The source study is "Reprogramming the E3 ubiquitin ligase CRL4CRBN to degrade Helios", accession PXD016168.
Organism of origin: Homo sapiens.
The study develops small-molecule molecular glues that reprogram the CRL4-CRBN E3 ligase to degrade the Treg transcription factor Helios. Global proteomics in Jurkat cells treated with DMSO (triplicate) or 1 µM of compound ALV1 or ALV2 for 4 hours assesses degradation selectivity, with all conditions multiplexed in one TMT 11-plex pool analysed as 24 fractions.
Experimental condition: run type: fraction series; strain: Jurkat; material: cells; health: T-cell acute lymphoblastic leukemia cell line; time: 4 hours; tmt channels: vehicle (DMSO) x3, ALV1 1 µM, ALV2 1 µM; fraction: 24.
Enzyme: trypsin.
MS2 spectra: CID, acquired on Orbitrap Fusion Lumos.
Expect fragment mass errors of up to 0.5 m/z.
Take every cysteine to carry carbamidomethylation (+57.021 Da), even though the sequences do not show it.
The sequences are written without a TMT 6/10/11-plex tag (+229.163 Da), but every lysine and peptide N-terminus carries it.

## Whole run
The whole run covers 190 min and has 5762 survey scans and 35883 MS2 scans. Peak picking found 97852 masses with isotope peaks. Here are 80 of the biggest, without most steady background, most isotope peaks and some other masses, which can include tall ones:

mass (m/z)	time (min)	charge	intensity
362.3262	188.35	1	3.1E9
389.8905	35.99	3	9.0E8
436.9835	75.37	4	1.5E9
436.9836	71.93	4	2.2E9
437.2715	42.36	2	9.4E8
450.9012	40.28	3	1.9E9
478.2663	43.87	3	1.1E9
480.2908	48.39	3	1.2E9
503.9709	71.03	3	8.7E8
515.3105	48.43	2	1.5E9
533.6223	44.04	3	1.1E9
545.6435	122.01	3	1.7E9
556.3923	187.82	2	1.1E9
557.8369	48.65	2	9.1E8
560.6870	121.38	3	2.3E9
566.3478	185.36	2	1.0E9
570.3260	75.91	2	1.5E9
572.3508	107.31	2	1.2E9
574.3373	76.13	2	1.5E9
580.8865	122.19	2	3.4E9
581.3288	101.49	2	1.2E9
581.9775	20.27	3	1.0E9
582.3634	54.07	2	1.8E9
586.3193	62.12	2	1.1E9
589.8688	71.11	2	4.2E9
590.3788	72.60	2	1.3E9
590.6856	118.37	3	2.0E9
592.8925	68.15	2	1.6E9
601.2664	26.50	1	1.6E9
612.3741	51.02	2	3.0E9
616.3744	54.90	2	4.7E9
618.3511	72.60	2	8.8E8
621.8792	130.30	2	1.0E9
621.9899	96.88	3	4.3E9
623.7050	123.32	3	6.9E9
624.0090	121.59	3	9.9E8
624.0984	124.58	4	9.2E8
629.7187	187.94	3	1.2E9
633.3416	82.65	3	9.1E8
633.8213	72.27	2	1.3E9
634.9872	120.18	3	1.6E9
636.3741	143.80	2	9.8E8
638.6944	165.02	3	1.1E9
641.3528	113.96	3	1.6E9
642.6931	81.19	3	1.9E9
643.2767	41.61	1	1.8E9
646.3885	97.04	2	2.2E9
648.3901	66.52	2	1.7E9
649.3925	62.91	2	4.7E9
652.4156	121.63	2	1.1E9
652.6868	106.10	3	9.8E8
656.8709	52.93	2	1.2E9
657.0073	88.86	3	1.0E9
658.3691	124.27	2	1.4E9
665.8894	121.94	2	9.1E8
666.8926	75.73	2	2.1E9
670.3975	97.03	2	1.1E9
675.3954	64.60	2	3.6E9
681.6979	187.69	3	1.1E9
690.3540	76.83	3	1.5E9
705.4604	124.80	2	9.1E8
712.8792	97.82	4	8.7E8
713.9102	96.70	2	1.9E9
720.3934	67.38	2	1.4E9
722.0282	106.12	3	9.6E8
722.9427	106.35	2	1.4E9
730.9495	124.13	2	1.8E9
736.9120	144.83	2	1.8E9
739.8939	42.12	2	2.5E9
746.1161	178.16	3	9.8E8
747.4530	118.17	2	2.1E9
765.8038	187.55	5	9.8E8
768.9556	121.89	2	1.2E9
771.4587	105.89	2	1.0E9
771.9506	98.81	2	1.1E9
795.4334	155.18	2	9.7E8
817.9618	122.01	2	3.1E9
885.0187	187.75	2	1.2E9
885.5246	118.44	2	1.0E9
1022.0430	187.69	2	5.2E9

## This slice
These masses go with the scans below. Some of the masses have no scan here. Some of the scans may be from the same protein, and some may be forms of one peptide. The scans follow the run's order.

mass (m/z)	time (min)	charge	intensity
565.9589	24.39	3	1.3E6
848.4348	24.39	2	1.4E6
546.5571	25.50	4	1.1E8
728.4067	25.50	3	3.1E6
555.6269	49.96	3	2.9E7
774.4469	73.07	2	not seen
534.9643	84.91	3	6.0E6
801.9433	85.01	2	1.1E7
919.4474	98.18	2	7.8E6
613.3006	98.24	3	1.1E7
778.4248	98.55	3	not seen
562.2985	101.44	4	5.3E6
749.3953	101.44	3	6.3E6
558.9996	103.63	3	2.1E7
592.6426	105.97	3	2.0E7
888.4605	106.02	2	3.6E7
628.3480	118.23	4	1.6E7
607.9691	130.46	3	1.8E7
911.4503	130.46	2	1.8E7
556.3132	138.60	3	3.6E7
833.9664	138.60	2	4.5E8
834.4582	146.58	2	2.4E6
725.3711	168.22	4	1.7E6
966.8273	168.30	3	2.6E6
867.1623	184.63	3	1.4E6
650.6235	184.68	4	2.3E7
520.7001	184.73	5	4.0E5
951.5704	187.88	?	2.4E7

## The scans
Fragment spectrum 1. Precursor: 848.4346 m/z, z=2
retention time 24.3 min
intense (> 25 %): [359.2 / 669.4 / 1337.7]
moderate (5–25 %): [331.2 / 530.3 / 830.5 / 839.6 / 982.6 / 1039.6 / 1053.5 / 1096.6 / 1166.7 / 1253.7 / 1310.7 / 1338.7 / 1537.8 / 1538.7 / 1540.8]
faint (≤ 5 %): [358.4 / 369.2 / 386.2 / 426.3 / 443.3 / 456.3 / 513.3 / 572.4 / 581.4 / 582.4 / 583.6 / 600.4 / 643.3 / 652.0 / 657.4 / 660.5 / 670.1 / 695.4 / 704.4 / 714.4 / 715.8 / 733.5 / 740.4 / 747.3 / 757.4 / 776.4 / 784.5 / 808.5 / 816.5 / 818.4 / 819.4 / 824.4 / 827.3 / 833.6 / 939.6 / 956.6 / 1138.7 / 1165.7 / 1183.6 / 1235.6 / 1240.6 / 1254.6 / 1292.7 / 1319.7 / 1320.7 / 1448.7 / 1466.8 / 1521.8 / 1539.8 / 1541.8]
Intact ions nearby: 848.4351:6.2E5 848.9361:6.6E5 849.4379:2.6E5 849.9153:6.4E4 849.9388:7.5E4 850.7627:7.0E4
Annotation:
331.2 a1
359.2 b1
386.2 y4
426.3 y5-17
443.3 y5
530.3 y6
600.4 b4
643.3 y7
657.4 b5
660.5 y15-18^2+
669.4 y15^2+
714.4 b6
757.4 y8
839.6 parent-18^2+
939.6 b8
982.6 y10
1039.6 y11
1053.5 b9
1096.6 y12
1166.7 b10
1183.6 y13
1240.6 y14
1253.7 b11
1254.6 b11 M+1
1310.7 b12
1319.7 y15-18
1320.7 y15-17
1337.7 y15
1338.7 y15 M+1
1521.8 b15
Candidates:
#1 EPGSGGPQNLSGPGGR [0.99]
Source protein: Nonsense-mediated mRNA decay factor SMG9 (SMG9, Q9H0W8)

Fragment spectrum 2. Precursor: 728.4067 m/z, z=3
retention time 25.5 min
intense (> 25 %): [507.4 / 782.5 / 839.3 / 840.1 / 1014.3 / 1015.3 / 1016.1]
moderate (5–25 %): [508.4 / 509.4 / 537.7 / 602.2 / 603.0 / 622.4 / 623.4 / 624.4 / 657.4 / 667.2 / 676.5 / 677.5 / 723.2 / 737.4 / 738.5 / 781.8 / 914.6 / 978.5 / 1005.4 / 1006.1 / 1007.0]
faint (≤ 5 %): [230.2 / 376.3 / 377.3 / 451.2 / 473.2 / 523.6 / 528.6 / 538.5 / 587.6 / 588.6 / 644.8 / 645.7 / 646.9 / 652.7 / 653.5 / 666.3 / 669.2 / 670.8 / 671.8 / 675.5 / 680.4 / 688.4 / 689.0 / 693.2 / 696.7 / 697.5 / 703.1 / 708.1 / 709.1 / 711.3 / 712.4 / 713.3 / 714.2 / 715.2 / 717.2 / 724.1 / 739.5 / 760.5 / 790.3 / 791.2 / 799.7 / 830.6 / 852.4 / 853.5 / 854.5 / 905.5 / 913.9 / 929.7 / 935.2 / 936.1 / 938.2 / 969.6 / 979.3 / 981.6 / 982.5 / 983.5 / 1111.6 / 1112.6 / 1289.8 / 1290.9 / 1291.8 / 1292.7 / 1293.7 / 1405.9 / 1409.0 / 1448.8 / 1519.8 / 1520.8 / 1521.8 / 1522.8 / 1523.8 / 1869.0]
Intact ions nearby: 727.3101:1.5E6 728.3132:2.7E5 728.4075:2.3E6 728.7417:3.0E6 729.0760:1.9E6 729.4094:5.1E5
Annotation:
376.3 y1
507.4 y2
537.7 b3^2+
587.6 b1
602.2 b4^2+
622.4 y3
737.4 y4
781.8 b7^2+
839.3 b8^2+
852.4 y5
981.6 y6
Candidates:
#1 KKEEEDDDMK [0.99]
Source protein: Charged multivesicular body protein 4b (CHMP4B, Q9H444)

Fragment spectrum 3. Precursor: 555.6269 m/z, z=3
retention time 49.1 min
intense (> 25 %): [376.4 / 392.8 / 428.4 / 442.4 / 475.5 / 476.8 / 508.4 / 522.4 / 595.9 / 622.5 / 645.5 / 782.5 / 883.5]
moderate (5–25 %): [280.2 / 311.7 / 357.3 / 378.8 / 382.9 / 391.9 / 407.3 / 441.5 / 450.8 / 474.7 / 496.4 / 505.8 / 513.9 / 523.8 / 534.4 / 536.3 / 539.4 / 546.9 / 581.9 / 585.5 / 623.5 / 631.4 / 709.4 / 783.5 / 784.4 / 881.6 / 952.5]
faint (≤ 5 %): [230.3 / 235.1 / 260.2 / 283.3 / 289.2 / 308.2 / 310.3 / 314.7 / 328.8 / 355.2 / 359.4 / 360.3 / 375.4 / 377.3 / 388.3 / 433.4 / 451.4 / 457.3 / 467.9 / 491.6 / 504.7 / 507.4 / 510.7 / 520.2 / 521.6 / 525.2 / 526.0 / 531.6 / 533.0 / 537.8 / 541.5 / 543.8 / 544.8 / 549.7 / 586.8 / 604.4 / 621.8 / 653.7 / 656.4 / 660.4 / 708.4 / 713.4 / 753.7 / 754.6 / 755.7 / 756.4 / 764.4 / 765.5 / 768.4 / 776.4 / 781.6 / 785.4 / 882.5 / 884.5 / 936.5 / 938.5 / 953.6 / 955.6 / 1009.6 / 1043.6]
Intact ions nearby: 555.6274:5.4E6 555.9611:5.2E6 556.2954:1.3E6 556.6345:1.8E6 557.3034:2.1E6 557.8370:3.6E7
Annotation:
311.7 y3^2+
328.8 b3^2+
357.3 b4^2+
376.4 y1
377.3 y1 M+1
391.9 y4^2+
392.8 b5^2+
441.5 y5^2+
442.4 b6^2+
475.5 y2
476.8 y6^2+
496.4 b2
522.4 b7^2+
585.5 y8^2+
595.9 b8^2+
622.5 y3
623.5 y3 M+1
645.5 b9^2+
656.4 b3
713.4 b4
765.5 y4-17
782.5 y4
783.5 y4 M+1
784.4 b5
785.4 b5 M+1
881.6 y5
882.5 y5 M+1
883.5 b6
884.5 b6 M+1
952.5 y6
953.6 y6 M+1
1043.6 b7
Candidates:
#1 EHCGAVCFVK [0.99]
Source protein: Actin nucleation-promoting factor WAS (WAS, P42768)

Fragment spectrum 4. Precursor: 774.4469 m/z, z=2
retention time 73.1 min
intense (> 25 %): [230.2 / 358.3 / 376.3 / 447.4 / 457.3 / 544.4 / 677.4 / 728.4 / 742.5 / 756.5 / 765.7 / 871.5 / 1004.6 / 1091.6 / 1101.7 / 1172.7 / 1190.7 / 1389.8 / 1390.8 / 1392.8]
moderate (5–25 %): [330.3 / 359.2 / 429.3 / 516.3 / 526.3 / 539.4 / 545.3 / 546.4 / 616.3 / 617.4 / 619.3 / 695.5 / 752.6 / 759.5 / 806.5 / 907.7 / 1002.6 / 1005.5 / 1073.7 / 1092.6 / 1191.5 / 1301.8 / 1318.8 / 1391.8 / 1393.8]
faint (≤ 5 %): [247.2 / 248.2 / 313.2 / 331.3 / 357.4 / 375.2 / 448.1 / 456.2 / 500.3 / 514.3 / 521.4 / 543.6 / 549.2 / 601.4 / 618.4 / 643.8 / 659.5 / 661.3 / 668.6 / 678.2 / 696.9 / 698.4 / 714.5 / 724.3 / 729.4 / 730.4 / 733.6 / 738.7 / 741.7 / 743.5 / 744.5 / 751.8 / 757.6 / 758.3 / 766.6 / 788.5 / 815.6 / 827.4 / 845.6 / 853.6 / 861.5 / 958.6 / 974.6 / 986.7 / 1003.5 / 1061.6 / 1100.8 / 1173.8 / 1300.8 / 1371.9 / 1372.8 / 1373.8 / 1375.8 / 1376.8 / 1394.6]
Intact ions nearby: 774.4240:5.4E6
Annotation:
330.3 a1
358.3 b1
376.3 y1
429.3 a2 or y2-18
447.4 y2
457.3 b2
516.3 a3
526.3 b3-18
544.4 b3
545.3 b3 M+1
546.4 y3
659.5 y4-18
677.4 y4
678.2 y4 M+1
714.5 a5
742.5 b5
743.5 b5 M+1
765.7 parent-18^2+
806.5 y5
853.6 b6-18
871.5 b6
907.7 y6
974.6 a7
986.7 y7-18
1002.6 b7
1003.5 b7 M+1
1004.6 y7
1005.5 y7 M+1
1073.7 y8-18 or a8
1091.6 y8
1092.6 y8 M+1
1101.7 b8
1172.7 b9
1190.7 y9
Candidates:
#1 QVSPTEMVAK [0.99]
Source protein: BEN domain-containing protein 3 (BEND3, Q5T5X7)

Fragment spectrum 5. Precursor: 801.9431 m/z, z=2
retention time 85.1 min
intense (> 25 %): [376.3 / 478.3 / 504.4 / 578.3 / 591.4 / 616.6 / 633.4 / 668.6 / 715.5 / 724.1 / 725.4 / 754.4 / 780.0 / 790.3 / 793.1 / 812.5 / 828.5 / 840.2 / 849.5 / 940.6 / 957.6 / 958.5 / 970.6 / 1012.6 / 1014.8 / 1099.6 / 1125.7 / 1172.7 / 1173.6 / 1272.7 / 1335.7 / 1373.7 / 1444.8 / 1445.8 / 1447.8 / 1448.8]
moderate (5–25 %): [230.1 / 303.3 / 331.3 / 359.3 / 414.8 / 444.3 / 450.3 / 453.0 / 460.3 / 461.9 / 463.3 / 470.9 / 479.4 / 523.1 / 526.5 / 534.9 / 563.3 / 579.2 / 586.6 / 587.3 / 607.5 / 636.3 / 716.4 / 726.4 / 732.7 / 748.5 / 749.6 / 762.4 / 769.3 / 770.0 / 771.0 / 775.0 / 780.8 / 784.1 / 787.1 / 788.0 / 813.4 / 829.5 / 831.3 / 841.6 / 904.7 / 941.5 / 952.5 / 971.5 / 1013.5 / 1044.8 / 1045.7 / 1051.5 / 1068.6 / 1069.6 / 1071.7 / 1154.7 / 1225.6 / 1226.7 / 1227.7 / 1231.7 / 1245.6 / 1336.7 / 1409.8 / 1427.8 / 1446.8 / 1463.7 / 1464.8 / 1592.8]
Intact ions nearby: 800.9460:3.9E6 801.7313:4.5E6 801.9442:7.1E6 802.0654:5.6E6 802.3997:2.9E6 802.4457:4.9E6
Annotation:
303.3 a1
331.3 b1
359.3 y1-17
376.3 y1
450.3 a2
460.3 b2-18
478.3 b2
504.4 y2
563.3 y7^2+ or a3
591.4 b3
633.4 y3
754.4 b4
762.4 y4
793.1 parent-18^2+
841.6 b5
849.5 y5
952.5 b6-18
970.6 b6
971.5 b6 M+1
1012.6 y6
1013.5 y6 M+1
1099.6 b7
1125.7 y7
1227.7 b8
1272.7 y8
Candidates:
#1 TFLYSEEQK [0.99]
Source protein: Nitric oxide-associated protein 1 (NOA1, Q8NC60)

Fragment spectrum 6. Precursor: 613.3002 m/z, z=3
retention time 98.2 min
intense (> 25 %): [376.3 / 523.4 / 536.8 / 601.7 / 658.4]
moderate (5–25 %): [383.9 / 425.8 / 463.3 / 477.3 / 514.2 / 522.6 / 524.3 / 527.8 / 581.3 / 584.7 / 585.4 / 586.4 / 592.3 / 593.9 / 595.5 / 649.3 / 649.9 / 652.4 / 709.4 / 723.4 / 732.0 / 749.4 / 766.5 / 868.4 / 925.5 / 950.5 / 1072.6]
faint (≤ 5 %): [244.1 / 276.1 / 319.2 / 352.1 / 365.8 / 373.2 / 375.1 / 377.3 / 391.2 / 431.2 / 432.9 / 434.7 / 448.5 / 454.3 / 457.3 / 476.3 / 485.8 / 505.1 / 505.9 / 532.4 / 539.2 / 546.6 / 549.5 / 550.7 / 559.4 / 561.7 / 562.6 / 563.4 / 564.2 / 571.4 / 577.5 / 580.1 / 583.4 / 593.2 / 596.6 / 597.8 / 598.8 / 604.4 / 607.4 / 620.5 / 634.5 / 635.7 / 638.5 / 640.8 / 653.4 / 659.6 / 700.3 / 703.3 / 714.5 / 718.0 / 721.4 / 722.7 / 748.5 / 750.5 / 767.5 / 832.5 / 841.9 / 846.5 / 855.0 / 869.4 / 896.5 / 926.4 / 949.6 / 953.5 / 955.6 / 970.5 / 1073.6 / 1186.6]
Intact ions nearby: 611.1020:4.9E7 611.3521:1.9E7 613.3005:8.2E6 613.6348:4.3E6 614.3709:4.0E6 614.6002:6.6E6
Annotation:
376.3 y1
377.3 y1 M+1
434.7 b6^2+
457.3 y5^2+
463.3 b7^2+
476.3 b2
485.8 y6^2+
523.4 y2
524.3 y2 M+1
527.8 b8-18^2+
536.8 b8^2+
559.4 y7^2+
592.3 a4
593.9 b9^2+
620.5 b4
634.5 y3-18
649.3 b10-18^2+
652.4 y3
653.4 y3 M+1
658.4 b10^2+
721.4 b5
732.0 b11^2+
748.5 y4-18
749.4 y4-17
750.5 y4-17 M+1
766.5 y4
767.5 y4 M+1
868.4 b6
869.4 b6 M+1
925.5 b7
926.4 b7 M+1
953.5 y6-17
1072.6 b8
1073.6 b8 M+1
Candidates:
#1 DMSGTM(ox)GFNEFK [0.99]
Source protein: Sorcin (SRI, P30626)

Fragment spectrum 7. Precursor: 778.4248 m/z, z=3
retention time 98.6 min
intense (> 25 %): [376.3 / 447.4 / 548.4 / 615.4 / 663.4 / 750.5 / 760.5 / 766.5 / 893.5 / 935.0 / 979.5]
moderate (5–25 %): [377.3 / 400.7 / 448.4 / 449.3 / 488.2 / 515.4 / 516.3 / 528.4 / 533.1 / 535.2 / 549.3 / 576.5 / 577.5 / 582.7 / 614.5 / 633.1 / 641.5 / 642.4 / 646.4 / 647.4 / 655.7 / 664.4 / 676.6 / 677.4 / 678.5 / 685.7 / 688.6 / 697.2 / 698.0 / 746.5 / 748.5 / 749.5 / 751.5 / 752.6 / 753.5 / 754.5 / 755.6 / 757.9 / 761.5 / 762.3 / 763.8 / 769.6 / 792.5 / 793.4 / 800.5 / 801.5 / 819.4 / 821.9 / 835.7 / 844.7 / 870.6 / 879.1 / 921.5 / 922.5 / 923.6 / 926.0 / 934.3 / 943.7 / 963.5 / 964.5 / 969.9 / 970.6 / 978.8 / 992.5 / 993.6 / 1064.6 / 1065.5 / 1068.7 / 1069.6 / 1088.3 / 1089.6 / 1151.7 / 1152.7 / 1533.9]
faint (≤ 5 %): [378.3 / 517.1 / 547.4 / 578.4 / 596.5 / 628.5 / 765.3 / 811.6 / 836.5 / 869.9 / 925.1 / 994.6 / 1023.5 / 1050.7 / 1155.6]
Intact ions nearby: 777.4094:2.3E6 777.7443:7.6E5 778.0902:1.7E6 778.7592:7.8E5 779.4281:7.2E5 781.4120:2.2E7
Annotation: nothing assigned
Candidates: none found

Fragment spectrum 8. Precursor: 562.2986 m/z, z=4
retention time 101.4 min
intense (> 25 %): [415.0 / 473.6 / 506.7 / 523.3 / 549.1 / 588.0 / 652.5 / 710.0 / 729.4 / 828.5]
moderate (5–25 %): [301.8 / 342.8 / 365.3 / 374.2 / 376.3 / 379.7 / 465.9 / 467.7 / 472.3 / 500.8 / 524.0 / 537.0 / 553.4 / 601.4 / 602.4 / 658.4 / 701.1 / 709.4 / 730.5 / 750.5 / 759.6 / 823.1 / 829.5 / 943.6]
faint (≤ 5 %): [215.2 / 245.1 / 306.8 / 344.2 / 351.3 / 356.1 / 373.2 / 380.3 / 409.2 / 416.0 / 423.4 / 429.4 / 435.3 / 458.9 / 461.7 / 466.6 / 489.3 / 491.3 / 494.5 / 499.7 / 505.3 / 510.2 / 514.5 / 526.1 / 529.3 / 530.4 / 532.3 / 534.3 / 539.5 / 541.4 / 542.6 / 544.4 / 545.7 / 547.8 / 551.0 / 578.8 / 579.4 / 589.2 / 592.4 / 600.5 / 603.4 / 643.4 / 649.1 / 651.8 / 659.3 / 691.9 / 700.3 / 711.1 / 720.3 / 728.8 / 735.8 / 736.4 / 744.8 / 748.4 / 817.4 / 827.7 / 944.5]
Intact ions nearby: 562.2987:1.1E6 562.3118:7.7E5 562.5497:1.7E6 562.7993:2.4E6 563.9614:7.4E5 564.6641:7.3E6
Annotation:
365.3 b4^2+
376.3 y1
379.7 y4^2+
465.9 y6^2+
472.3 b2
473.6 y10^3+
506.7 y11^3+
523.3 y7^2+
537.0 b7^2+
588.0 y8^2+
601.4 b8^2+
602.4 y3
603.4 y3 M+1
652.5 y9^2+
658.4 b3
659.3 b3 M+1
710.0 y10^2+
729.4 b4
730.5 b4 M+1
759.6 y11^2+
823.1 b12^2+
828.5 b5
943.6 b6
944.5 b6 M+1
Candidates:
#1 LEWAVDEEDTARPEK [0.99]
Source protein: PH and SEC7 domain-containing protein 4 (PSD4, Q8NDX1)

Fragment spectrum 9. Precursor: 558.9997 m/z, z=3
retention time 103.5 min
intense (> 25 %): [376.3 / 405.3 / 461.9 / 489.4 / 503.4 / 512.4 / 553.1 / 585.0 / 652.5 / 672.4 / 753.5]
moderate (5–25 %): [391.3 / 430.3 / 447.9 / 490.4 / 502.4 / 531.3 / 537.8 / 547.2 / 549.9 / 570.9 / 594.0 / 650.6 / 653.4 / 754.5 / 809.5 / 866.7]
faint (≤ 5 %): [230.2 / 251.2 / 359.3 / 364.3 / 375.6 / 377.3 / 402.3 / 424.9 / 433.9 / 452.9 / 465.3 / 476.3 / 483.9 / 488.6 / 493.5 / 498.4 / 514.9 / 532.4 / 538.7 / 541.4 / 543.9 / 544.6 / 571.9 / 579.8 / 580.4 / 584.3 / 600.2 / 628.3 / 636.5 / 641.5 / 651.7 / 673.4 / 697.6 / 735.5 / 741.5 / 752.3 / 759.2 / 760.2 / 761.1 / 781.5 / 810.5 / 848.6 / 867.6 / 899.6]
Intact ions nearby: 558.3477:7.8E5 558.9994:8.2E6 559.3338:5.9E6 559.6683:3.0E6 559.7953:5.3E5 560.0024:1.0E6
Annotation:
376.3 y1
405.3 b5^2+
424.9 y5-18^2+
430.3 b2
461.9 b6^2+
489.4 y2
490.4 y2 M+1
502.4 y6^2+
503.4 b7-18^2+
512.4 b7^2+
531.3 a3
549.9 y7-18^2+
553.1 parent-18^3+
585.0 b8-18^2+
594.0 b8^2+
641.5 b9-18^2+
650.6 b9^2+
652.5 y3
653.4 y3 M+1
672.4 b4
673.4 b4 M+1
753.5 y4
754.5 y4 M+1
809.5 b5
810.5 b5 M+1
848.6 y5-18
866.7 y5
867.6 y5 M+1
Candidates:
#1 EAELHLTYLK [0.99]
Source protein: RING finger protein 214 (RNF214, Q8ND24)

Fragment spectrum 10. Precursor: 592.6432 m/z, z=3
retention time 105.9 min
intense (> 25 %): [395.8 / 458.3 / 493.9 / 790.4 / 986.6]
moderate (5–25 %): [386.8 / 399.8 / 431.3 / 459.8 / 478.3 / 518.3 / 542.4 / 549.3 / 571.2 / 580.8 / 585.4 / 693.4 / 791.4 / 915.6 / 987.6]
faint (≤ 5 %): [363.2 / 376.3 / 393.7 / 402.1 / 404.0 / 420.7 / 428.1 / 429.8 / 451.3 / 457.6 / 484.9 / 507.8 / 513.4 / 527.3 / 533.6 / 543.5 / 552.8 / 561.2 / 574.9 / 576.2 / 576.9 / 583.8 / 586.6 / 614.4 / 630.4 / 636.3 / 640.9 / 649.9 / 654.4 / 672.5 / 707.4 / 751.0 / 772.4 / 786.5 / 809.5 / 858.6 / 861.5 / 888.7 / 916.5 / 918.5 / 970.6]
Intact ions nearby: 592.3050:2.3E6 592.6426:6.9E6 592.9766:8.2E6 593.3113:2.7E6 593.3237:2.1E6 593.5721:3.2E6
Annotation:
386.8 y8-18^2+
395.8 y8^2+
431.3 y9^2+
458.3 b6^2+
459.8 y10^2+
478.3 y4
493.9 b7^2+
542.4 b8^2+
549.3 y5
552.8 y11^2+
571.2 b9^2+
585.4 b3
586.6 b3 M+1
614.4 b10^2+
636.3 y6
649.9 b11^2+
654.4 b4-18
672.5 b4
693.4 y7
772.4 y8-18
790.4 y8
791.4 y8 M+1
858.6 b5
861.5 y9
915.6 b6
916.5 b6 M+1
918.5 y10
986.6 b7
987.6 b7 M+1
Candidates:
#1 ELISWGAPGSADSTR [0.99]
Source protein: Antigen peptide transporter 1 (TAP1, Q03518)

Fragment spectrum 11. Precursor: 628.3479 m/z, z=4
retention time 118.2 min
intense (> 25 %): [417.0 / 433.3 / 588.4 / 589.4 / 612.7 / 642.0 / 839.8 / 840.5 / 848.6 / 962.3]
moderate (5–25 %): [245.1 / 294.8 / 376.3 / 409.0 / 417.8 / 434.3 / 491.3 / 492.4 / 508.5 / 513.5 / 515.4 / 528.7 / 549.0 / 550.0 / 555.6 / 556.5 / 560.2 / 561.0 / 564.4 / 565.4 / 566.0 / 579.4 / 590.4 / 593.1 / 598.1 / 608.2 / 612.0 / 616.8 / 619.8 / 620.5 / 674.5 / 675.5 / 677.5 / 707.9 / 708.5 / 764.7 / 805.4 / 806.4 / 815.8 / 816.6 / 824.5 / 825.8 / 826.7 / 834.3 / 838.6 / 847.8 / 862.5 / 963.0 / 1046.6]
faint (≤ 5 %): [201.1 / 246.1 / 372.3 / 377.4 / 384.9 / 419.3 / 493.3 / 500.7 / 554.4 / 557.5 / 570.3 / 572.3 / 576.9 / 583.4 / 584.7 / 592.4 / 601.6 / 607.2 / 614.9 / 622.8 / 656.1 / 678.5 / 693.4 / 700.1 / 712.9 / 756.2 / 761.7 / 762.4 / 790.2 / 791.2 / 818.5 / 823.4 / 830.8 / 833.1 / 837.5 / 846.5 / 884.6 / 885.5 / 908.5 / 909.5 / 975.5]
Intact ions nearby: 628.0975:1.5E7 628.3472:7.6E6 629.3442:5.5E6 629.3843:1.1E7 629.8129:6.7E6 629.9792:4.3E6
Annotation: nothing assigned
Candidates: no reliable match

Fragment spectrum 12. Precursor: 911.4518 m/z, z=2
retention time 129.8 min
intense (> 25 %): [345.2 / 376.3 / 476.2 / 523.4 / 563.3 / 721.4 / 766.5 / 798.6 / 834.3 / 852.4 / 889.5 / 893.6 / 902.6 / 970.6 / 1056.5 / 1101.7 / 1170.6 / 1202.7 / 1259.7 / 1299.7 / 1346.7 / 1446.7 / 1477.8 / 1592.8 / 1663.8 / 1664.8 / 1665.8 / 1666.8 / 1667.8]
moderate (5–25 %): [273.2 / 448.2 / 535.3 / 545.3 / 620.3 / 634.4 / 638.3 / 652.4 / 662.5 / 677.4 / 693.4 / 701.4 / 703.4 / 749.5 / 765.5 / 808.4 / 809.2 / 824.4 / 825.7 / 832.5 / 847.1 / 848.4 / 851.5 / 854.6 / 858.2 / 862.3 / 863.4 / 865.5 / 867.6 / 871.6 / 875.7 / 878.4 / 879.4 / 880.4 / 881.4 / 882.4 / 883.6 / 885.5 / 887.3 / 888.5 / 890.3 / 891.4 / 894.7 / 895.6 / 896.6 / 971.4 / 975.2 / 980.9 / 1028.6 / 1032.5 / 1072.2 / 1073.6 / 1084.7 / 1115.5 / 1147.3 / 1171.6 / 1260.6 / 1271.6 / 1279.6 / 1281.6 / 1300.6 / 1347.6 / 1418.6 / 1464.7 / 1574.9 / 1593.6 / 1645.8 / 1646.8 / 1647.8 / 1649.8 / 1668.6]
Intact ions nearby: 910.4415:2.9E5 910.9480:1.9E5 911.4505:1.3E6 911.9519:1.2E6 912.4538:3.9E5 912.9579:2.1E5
Compared with scan 6, this peptide measures about 15.99 Da lighter. Recurring here: that scan's b2, b4, b5, y1, y2, y3 and y4. Shifted by that mass: scan 6's b6 to 852.4, b8 to 1056.5.
Annotation:
345.2 b1
376.3 y1
448.2 a2
476.2 b2
523.4 y2
535.3 a3
545.3 b3-18
563.3 b3
620.3 b4
634.4 y3-18
652.4 y3
693.4 a5
703.4 b5-18
721.4 b5
749.5 y4-17
766.5 y4
824.4 a6
852.4 b6
895.6 y5-18
896.6 y5-18 M+1
902.6 parent-18^2+
970.6 y6
971.4 y6 M+1
1056.5 b8
1084.7 y7-17
1101.7 y7
1170.6 b9
1171.6 b9 M+1
1202.7 y8
1259.7 y9
1260.6 y9 M+1
1271.6 a10
1281.6 b10-18
1299.7 b10
1300.6 b10 M+1
1346.7 y10
1347.6 y10 M+1
1418.6 a11
1446.7 b11
1477.8 y11
Candidates:
#1 DMSGTMGFNEFK [0.99]
Source protein: Sorcin (SRI, P30626)

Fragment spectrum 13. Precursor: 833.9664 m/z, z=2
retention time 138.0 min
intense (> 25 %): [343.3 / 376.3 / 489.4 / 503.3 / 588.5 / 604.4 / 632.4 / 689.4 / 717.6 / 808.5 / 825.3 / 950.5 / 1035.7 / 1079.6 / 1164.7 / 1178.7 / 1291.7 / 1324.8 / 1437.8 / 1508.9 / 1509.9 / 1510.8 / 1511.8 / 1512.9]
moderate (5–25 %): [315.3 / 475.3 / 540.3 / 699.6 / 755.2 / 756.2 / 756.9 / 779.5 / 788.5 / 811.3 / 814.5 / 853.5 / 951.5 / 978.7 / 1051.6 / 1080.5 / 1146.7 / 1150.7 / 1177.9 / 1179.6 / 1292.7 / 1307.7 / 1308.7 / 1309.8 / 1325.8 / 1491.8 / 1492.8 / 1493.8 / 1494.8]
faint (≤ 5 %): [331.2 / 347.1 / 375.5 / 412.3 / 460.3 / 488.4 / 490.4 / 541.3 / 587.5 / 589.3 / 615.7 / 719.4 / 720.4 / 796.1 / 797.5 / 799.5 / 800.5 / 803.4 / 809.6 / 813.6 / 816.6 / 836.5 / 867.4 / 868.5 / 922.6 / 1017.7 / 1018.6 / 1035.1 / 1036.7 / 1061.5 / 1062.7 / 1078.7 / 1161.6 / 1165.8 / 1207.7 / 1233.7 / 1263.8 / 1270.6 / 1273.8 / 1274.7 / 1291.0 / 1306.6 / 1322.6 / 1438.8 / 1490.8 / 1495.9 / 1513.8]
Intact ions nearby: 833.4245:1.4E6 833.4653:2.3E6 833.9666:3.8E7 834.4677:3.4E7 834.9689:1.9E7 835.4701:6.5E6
Annotation:
315.3 a1
343.3 b1
376.3 y1
475.3 a2
489.4 y2
490.4 y2 M+1
503.3 b2
588.5 y3
589.3 y3 M+1
604.4 a3
632.4 b3
689.4 b4
699.6 y4-18
717.6 y4
808.5 a5
813.6 y5-18
814.5 y5-17
825.3 parent-18^2+
836.5 b5
950.5 b6
951.5 b6 M+1
978.7 y6
1017.7 y7-18
1018.6 y7-17
1035.7 y7
1036.7 y7 M+1
1051.6 a7
1061.5 b7-18
1079.6 b7
1080.5 b7 M+1
1146.7 y8-18
1150.7 a8
1161.6 b8-17
1164.7 y8
1165.8 y8 M+1
1178.7 b8
1179.6 b8 M+1
1273.8 b9-18
1274.7 b9-17
1291.7 b9
1292.7 b9 M+1
1306.6 y9-18
1307.7 y9-17
1308.7 y9-17 M+1
1324.8 y9
1325.8 y9 M+1
Candidates:
#1 LCEGFNEVLK [0.99]
Source protein: Coiled-coil-helix-coiled-coil-helix domain-containing protein 2 (CHCHD2, Q9Y6H1)

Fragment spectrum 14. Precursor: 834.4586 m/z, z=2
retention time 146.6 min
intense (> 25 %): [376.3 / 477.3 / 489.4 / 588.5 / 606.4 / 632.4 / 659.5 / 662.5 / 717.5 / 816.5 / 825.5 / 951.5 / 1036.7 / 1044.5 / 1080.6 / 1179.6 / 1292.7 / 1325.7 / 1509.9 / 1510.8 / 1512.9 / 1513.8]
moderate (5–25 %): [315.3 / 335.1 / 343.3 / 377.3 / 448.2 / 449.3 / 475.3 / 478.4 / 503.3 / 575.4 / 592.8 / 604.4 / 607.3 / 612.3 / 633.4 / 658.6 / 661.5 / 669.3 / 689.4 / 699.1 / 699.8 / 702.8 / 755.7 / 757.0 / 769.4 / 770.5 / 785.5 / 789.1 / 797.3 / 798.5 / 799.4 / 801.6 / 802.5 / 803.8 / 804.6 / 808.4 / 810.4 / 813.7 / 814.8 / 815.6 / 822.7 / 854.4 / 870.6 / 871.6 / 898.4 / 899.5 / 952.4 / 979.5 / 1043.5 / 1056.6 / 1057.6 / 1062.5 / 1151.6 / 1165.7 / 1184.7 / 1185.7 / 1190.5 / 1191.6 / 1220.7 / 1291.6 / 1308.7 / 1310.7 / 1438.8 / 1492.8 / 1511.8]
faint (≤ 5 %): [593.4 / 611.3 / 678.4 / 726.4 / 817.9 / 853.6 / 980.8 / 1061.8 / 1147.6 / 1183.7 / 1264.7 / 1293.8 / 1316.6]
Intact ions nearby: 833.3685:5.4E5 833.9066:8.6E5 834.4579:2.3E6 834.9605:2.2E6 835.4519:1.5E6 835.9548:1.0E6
Against scan 13, this peptide measures about 0.98 Da heavier. Recurring here: scan 13's b1, b2, b3, b4, y1, y2, y3 and y4.
Annotation:
315.3 a1
343.3 b1
376.3 y1
377.3 y1 M+1
475.3 a2
489.4 y2
503.3 b2
588.5 y3
604.4 a3
632.4 b3
633.4 b3 M+1
661.5 a4
689.4 b4
717.5 y4
825.5 parent-18^2+
951.5 b6
952.4 b6 M+1
979.5 y6
1036.7 y7
1062.5 b7-18
1080.6 b7
1147.6 y8-18
1151.6 a8
1165.7 y8
1179.6 b8
1264.7 a9
1292.7 b9
1293.8 b9 M+1
1325.7 y9
Candidates:
#1 LCEGFN(deam)EVLK [0.99]
Source protein: Coiled-coil-helix-coiled-coil-helix domain-containing protein 2 (CHCHD2, Q9Y6H1)

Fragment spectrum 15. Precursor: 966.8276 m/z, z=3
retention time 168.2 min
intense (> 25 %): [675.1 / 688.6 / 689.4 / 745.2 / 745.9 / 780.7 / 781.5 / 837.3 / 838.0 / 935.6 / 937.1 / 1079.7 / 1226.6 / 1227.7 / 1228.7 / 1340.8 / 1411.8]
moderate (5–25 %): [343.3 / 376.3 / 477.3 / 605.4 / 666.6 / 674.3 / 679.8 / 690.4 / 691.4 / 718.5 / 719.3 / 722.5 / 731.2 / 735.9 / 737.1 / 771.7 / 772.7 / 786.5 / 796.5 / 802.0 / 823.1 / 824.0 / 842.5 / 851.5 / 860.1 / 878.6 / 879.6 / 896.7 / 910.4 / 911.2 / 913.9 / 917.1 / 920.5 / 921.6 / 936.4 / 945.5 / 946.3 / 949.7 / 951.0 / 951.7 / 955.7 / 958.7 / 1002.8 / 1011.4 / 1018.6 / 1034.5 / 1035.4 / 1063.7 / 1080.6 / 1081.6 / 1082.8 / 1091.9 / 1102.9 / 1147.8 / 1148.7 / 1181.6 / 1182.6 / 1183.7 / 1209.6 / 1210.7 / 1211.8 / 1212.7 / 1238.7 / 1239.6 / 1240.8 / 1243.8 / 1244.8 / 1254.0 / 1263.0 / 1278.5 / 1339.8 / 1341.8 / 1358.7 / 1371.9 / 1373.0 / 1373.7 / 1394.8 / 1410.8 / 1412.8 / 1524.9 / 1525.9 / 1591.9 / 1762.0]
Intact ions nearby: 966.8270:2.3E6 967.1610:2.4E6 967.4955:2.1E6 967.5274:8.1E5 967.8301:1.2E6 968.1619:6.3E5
Annotation:
376.3 y1
477.3 y2
605.4 y3
688.6 b11^2+
718.5 y4
719.3 y4 M+1
735.9 b12-18^2+
745.2 b12^2+
780.7 b13^2+
837.3 b14^2+
878.6 y5
910.4 b15^2+
920.5 b6
958.7 b16-18^2+
1034.5 b8
1079.7 y7
1080.6 y7 M+1
1147.8 b19^2+
1181.6 b9
1209.6 y8-17
1211.8 b20^2+
1226.6 y8
1238.7 b10
1339.8 y9
1358.7 b11-17
1410.8 y10
Candidates:
#1 DLCSTNGGFGHLAIFNSCLQTK [0.99]
Source protein: E3 ubiquitin-protein ligase listerin (LTN1, O94822)

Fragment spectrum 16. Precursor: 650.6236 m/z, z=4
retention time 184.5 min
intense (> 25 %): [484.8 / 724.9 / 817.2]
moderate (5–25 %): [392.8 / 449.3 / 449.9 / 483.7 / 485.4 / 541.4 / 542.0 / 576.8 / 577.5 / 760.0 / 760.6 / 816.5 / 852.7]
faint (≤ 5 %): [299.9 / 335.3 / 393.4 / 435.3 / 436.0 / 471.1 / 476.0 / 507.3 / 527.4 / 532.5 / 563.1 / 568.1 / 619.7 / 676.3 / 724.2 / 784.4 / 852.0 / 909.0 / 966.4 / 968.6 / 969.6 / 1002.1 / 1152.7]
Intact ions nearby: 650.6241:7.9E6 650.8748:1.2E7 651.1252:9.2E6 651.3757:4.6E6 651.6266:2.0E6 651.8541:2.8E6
Annotation:
392.8 b5^2+
449.3 b6^2+
483.7 y13^3+
484.8 b7^2+
507.3 y14^3+
541.4 y4
576.8 b9^2+
619.7 y11^2+
724.9 y13^2+
760.0 y14^2+
816.5 y15^2+
852.0 y16^2+
Candidates:
#1 HCAADLALAPLGDAQLVLLRPR [0.99]
Source protein: Peptidyl-tRNA hydrolase (PTRH1, Q86Y79)

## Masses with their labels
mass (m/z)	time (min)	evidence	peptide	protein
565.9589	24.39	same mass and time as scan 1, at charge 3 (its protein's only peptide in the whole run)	EPGSGGPQNLSGPGGR	SMG9 (rests on one peptide)
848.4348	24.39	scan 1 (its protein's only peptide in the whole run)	EPGSGGPQNLSGPGGR	SMG9 (rests on one peptide)
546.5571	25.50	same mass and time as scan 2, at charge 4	KKEEEDDDMK	CHMP4B
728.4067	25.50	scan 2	KKEEEDDDMK	CHMP4B
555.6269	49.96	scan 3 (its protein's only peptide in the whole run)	EHCGAVCFVK	WAS (rests on one peptide)
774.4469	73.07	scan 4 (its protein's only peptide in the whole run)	QVSPTEMVAK	BEND3 (rests on one peptide)
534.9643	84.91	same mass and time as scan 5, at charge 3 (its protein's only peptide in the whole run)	TFLYSEEQK	NOA1 (rests on one peptide)
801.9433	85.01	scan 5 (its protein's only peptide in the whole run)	TFLYSEEQK	NOA1 (rests on one peptide)
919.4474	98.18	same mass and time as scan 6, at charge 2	DMSGTM(ox)GFNEFK	SRI
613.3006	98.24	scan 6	DMSGTM(ox)GFNEFK	SRI
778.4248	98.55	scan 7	not assigned	-
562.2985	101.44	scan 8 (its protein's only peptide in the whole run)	LEWAVDEEDTARPEK	PSD4 (rests on one peptide)
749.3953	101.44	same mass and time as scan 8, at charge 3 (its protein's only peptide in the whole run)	LEWAVDEEDTARPEK	PSD4 (rests on one peptide)
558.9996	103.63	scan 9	EAELHLTYLK	RNF214
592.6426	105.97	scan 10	ELISWGAPGSADSTR	TAP1
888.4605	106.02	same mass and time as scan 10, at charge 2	ELISWGAPGSADSTR	TAP1
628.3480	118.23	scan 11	not assigned	-
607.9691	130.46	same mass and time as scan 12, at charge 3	DMSGTMGFNEFK	SRI
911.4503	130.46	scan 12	DMSGTMGFNEFK	SRI
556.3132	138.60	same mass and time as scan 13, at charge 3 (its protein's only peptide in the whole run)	LCEGFNEVLK	CHCHD2 (rests on one peptide)
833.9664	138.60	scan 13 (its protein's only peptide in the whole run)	LCEGFNEVLK	CHCHD2 (rests on one peptide)
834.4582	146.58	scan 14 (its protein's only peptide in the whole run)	LCEGFN(deam)EVLK	CHCHD2 (rests on one peptide)
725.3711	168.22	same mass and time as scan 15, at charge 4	DLCSTNGGFGHLAIFNSCLQTK	LTN1
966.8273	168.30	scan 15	DLCSTNGGFGHLAIFNSCLQTK	LTN1
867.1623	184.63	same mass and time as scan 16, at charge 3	HCAADLALAPLGDAQLVLLRPR	PTRH1
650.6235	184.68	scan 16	HCAADLALAPLGDAQLVLLRPR	PTRH1
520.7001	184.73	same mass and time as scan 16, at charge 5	HCAADLALAPLGDAQLVLLRPR	PTRH1
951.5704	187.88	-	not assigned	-